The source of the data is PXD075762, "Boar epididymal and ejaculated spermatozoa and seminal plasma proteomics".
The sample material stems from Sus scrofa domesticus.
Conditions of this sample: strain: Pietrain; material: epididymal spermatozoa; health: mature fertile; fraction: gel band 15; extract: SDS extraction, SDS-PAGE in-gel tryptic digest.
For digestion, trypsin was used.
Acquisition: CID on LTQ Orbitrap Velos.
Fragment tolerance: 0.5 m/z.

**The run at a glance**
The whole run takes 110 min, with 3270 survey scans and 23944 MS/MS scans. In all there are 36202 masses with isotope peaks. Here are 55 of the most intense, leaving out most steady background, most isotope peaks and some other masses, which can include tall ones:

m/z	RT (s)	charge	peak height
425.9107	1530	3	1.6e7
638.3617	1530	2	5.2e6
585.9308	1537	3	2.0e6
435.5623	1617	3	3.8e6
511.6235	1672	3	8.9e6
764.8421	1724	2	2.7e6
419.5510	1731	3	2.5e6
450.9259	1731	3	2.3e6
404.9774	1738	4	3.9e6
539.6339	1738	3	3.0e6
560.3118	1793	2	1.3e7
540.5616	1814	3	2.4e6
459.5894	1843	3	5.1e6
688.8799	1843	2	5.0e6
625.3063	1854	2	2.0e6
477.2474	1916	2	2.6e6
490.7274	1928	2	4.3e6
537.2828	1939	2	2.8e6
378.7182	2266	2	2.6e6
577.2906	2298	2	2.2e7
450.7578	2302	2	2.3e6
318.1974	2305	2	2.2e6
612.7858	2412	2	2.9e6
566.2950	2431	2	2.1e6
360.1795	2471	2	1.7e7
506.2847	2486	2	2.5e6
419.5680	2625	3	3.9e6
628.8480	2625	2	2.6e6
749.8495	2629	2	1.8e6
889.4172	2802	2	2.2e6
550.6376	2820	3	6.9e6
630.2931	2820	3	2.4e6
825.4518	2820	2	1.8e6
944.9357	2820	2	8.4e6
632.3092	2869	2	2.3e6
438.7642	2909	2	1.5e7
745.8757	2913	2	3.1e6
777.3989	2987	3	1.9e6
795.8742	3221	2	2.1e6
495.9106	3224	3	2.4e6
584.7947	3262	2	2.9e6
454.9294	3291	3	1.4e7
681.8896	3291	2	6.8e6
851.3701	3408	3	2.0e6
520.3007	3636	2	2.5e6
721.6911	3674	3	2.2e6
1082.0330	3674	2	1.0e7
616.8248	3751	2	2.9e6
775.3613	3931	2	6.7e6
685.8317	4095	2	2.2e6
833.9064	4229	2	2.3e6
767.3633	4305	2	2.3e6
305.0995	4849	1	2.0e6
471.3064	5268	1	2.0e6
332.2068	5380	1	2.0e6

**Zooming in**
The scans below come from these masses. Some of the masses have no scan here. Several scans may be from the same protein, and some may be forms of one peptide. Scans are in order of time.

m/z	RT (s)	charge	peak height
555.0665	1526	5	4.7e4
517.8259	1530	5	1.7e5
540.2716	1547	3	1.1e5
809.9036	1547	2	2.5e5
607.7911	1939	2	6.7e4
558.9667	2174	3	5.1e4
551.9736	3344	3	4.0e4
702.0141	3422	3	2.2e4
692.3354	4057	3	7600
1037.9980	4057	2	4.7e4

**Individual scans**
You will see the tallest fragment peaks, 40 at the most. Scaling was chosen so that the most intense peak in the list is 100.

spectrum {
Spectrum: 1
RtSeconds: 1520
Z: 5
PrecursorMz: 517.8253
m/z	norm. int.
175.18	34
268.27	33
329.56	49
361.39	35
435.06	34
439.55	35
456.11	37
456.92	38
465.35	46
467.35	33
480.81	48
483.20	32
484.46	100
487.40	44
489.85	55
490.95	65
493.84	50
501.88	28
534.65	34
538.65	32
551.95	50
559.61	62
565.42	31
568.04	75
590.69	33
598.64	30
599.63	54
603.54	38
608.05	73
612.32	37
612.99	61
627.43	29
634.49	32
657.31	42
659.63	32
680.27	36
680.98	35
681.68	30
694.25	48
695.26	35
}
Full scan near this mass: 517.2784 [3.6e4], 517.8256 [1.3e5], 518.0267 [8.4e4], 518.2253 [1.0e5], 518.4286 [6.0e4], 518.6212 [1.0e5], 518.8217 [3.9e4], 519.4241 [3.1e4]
What it could be: no confident match

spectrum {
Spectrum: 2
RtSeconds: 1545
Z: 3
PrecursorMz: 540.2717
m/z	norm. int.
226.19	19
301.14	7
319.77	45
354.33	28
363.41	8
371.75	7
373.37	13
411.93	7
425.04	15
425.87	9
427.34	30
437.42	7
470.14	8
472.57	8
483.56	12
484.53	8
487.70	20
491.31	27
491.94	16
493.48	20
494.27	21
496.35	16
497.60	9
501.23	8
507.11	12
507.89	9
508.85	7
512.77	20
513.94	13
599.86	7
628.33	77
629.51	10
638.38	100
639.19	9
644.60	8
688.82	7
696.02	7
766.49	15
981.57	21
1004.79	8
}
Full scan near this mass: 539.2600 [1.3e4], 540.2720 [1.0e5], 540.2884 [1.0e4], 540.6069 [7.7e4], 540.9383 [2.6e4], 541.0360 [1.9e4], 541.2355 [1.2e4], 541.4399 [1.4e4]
What it could be:
1. M[+15.9949]PPSQAPQQPPATPR (fairly high, 90%)
Identified fragments: {"373.37": "y3", "638.38": "y6", "319.77": "y6++", "766.49": "y7", "496.35": "y9++", "628.33": "b6", "363.41": "b7++", "427.34": "b8++", "981.57": "b9", "491.31": "b9++", "354.33": "b7-H2O++", "629.51": "b6 iso1", "639.19": "y6 iso1"}

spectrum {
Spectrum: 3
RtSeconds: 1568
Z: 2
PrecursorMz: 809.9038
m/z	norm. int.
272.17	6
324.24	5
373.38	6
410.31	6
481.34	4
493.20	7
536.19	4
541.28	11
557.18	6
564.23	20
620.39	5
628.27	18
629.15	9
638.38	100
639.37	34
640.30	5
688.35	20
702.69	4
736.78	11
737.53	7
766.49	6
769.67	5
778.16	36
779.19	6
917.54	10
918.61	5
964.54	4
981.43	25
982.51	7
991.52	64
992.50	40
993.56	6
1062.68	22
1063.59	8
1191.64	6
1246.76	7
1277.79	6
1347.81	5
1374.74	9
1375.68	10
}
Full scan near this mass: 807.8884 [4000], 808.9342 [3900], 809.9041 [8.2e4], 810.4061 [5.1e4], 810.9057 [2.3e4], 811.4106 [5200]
The same neutral mass as scan 2, in a different charge state and at about the same time. Recurring here: scan 2's b6, b9, y3, y6 and y7.
What it could be:
1. M[+15.9949]PPSQAPQQPPATPR (high, 99%)
Identified fragments: {"272.17": "y2", "373.38": "y3", "541.28": "y5", "638.38": "y6", "766.49": "y7", "991.52": "y9", "1062.68": "y10", "1277.79": "y12", "1374.74": "y13", "688.35": "y13++", "736.78": "y14++", "557.18": "b5", "628.27": "b6", "981.43": "b9", "1246.76": "b12", "1347.81": "b13", "620.39": "y6-H2O", "324.24": "b3-H2O", "964.54": "b9-NH3", "629.15": "b6 iso1", "639.37": "y6 iso1", "982.51": "b9 iso1", "992.50": "y9 iso1", "1063.59": "y10 iso1"}

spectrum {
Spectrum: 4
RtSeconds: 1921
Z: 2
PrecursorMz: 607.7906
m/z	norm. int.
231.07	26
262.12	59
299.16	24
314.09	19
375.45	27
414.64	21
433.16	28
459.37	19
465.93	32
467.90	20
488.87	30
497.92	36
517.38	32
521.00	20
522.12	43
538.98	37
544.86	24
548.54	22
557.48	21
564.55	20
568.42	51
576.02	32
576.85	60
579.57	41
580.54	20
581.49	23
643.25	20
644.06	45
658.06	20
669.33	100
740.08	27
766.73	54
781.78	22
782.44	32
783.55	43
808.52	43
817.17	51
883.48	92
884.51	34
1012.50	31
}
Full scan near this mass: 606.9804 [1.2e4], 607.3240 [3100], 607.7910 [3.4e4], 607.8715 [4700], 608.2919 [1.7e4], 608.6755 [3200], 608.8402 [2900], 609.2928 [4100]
What it could be:
1. TTETLM[+15.9949]M[+15.9949]LSR (high, 99%)
Identified fragments: {"262.12": "y2", "375.45": "y3", "669.33": "y5", "782.44": "y6", "883.48": "y7", "1012.50": "y8", "557.48": "y9++", "433.16": "b4", "314.09": "b3-H2O", "884.51": "y7 iso1"}

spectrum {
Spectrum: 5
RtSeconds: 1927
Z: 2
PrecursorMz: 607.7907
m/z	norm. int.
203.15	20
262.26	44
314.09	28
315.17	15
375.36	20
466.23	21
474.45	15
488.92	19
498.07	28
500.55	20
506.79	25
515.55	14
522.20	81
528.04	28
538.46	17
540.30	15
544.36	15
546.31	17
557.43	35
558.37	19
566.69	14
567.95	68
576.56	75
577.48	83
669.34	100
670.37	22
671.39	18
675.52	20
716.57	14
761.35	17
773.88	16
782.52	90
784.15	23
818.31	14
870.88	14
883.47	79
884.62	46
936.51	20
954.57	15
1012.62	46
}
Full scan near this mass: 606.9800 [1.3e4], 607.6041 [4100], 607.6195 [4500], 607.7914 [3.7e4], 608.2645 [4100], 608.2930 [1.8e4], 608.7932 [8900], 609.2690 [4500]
The same precursor as scan 4 and at about the same time. The peaks in common include that scan's y2, y3, y5, y6, y7, y8 and y9++.
What it could be:
1. TTETLM[+15.9949]M[+15.9949]LSR (high, 99%)
Identified fragments: {"262.26": "y2", "375.36": "y3", "522.20": "y4", "669.34": "y5", "782.52": "y6", "883.47": "y7", "1012.62": "y8", "506.79": "y8++", "557.43": "y9++", "203.15": "b2", "546.31": "b5", "670.37": "y5 iso1", "884.62": "y7 iso1"}

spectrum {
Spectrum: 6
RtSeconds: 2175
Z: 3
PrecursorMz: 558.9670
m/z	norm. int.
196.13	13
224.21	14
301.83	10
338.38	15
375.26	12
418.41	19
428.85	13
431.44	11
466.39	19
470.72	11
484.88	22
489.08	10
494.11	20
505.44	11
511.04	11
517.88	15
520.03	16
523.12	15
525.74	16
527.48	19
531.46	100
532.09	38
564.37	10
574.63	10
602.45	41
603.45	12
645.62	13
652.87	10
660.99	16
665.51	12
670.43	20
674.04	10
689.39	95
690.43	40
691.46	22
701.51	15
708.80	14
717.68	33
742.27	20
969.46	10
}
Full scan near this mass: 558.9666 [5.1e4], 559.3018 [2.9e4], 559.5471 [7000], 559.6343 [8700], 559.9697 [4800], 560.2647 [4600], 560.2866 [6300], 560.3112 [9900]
What it could be:
1. QLIEKM[+15.9949]NLSAIQDR (high, 99%)
Identified fragments: {"418.41": "y3", "531.46": "y4", "602.45": "y5", "301.83": "y5++", "689.39": "y6", "532.09": "y9++", "660.99": "y11++", "717.68": "y12++", "494.11": "b8++", "224.21": "b2-H2O", "338.38": "b3-NH3", "466.39": "b4-H2O", "484.88": "b8-H2O++", "603.45": "y5 iso1", "690.43": "y6 iso1"}

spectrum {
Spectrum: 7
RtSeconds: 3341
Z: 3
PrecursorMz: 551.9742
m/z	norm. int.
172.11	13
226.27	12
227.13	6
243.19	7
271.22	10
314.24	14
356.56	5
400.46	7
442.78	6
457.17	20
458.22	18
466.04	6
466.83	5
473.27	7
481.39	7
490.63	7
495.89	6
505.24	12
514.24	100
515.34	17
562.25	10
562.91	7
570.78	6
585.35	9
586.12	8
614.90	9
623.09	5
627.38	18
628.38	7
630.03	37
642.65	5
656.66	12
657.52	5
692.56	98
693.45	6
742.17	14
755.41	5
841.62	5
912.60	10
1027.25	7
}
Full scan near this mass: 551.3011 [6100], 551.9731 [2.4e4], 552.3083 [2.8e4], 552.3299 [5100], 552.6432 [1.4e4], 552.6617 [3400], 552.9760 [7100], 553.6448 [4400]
What it could be:
1. GNVTIKIWDIGGQPR (medium, 70%)
2. GNVTIKLWDIGGQPR (very low, 25%)
The I/L forms fit the peaks equally well.
Identified fragments, assuming the first: {"514.24": "y5", "627.38": "y6", "314.24": "y6++", "692.56": "y12++", "742.17": "y13++", "172.11": "b2", "271.22": "b3", "912.60": "b8", "570.78": "b10++", "505.24": "b9-H2O++", "457.17": "y4 or b8++", "562.25": "b10-H2O++ or b10-NH3++", "585.35": "y10++ or a6", "515.34": "y5 iso1", "628.38": "y6 iso1"}

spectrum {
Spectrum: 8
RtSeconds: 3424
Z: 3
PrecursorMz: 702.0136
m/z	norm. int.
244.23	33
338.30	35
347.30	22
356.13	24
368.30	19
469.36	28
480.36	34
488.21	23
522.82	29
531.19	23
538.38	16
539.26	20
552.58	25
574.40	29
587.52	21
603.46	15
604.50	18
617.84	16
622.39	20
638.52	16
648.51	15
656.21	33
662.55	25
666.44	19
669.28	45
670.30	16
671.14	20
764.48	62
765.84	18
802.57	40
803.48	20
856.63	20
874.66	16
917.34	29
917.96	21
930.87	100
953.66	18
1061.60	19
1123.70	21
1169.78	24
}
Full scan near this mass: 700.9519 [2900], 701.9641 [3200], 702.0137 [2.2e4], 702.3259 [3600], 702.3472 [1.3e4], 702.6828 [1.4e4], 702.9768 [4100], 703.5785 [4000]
What it could be:
1. NRYSGWPAEIQVEGC[+57.0215]IPK (high, 99%)
Identified fragments: {"244.23": "y2", "574.40": "y5", "802.57": "y7", "622.39": "y11++", "671.14": "y12++", "764.48": "b6", "1061.60": "b9", "765.84": "b13++", "874.66": "b15++", "930.87": "b16++", "803.48": "y7 iso1"}

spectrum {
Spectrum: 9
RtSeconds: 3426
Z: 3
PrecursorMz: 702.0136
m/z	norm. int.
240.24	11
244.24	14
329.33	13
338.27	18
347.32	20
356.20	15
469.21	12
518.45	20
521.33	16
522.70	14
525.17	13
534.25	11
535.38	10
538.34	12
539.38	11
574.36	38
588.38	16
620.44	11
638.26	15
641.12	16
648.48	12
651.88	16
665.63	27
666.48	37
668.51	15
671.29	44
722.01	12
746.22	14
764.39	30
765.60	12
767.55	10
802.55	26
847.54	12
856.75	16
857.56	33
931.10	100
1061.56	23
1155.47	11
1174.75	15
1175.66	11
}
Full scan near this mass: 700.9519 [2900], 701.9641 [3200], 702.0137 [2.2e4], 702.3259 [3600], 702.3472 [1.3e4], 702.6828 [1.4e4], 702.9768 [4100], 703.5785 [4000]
The same precursor as scan 8 and at about the same time. The peaks in common include that scan's b6, b9, b16++, y2, y5, y7 and y12++.
What it could be:
1. NRYSGWPAEIQVEGC[+57.0215]IPK (fairly high, 90%)
Identified fragments: {"244.24": "y2", "574.36": "y5", "802.55": "y7", "671.29": "y12++", "521.33": "b4", "764.39": "b6", "1061.56": "b9", "1174.75": "b10", "651.88": "b11++", "931.10": "b16++", "1175.66": "b10 iso1"}

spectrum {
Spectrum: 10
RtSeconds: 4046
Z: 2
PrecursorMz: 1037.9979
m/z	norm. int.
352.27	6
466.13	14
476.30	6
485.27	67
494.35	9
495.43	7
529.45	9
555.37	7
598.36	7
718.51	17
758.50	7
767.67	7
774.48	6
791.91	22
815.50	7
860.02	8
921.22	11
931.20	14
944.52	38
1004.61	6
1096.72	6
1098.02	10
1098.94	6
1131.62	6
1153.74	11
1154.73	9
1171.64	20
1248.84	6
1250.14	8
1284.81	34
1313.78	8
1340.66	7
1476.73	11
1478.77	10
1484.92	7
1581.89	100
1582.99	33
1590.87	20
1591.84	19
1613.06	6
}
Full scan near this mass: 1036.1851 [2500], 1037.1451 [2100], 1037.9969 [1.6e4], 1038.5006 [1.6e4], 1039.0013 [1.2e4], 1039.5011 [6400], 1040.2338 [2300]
What it could be:
1. YSGWPAEIQVEGC[+57.0215]IPKGPS (high, 99%)
Identified fragments: {"485.27": "y5", "598.36": "y6", "758.50": "y7", "815.50": "y8", "944.52": "y9", "1171.64": "y11", "1284.81": "y12", "1484.92": "y14", "1581.89": "y15", "494.35": "b4", "1131.62": "b10", "1590.87": "b14", "1153.74": "y11-H2O", "476.30": "b4-H2O", "774.48": "b7-NH3", "1004.61": "a9", "1154.73": "y11-H2O iso1", "1582.99": "y15 iso1", "1591.84": "b14 iso1"}

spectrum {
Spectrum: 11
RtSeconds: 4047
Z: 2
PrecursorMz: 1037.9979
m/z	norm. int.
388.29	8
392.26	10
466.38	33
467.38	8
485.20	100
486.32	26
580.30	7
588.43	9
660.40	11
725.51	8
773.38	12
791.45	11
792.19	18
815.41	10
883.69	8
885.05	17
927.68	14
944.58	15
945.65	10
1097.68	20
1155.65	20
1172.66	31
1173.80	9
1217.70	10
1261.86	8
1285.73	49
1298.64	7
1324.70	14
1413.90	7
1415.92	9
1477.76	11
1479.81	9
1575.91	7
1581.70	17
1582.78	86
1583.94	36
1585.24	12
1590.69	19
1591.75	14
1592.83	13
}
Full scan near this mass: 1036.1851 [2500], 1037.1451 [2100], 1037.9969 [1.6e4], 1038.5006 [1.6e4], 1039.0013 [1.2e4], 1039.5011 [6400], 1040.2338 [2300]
The same precursor as scan 10 and at about the same time. Recurring here: scan 10's b14, y5, y8, y9 and y15.
What it could be:
1. YSGWPAEIQVEGC[+57.0215]IPKGPS (fairly high, 90%)
Identified fragments: {"388.29": "y4", "485.20": "y5", "815.41": "y8", "944.58": "y9", "1413.90": "y13", "1581.70": "y15", "791.45": "b7", "1477.76": "b13", "1590.69": "b14", "580.30": "y6-H2O", "773.38": "b7-H2O", "466.38": "a4", "486.32": "y5 iso1", "945.65": "y9 iso1", "1591.75": "b14 iso1"}

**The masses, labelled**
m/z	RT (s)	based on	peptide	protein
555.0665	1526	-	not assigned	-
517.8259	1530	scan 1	not assigned	-
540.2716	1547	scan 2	M[+15.9949]PPSQAPQQPPATPR	DYNLT2
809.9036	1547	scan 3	M[+15.9949]PPSQAPQQPPATPR	DYNLT2
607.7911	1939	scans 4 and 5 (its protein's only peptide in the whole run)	TTETLM[+15.9949]M[+15.9949]LSR	Membrane spanning 4-domains A5 (A0A8D1AXN7) (rests on one peptide)
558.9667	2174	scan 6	QLIEKM[+15.9949]NLSAIQDR	EDEM1
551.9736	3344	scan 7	GNVTIKIWDIGGQPR (I or L uncertain)	EDEM1
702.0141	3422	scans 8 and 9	NRYSGWPAEIQVEGC[+57.0215]IPK	FAM3B
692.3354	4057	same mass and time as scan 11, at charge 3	YSGWPAEIQVEGC[+57.0215]IPKGPS	FAM3B
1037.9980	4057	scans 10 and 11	YSGWPAEIQVEGC[+57.0215]IPKGPS	FAM3B

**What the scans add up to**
- Scans 6 and 7: 2 peptides of alpha-1,2-Mannosidase (EDEM1, A0A8D1E1H9). These scans cover residues 63-77 and 142-155 of its 682 residues.
- Scans 8, 9, 10 and 11: 2 peptides of FAM3 metabolism regulating signaling molecule B (FAM3B, A0A4X1TGY2). These scans cover residues 243-263 of its 263 residues.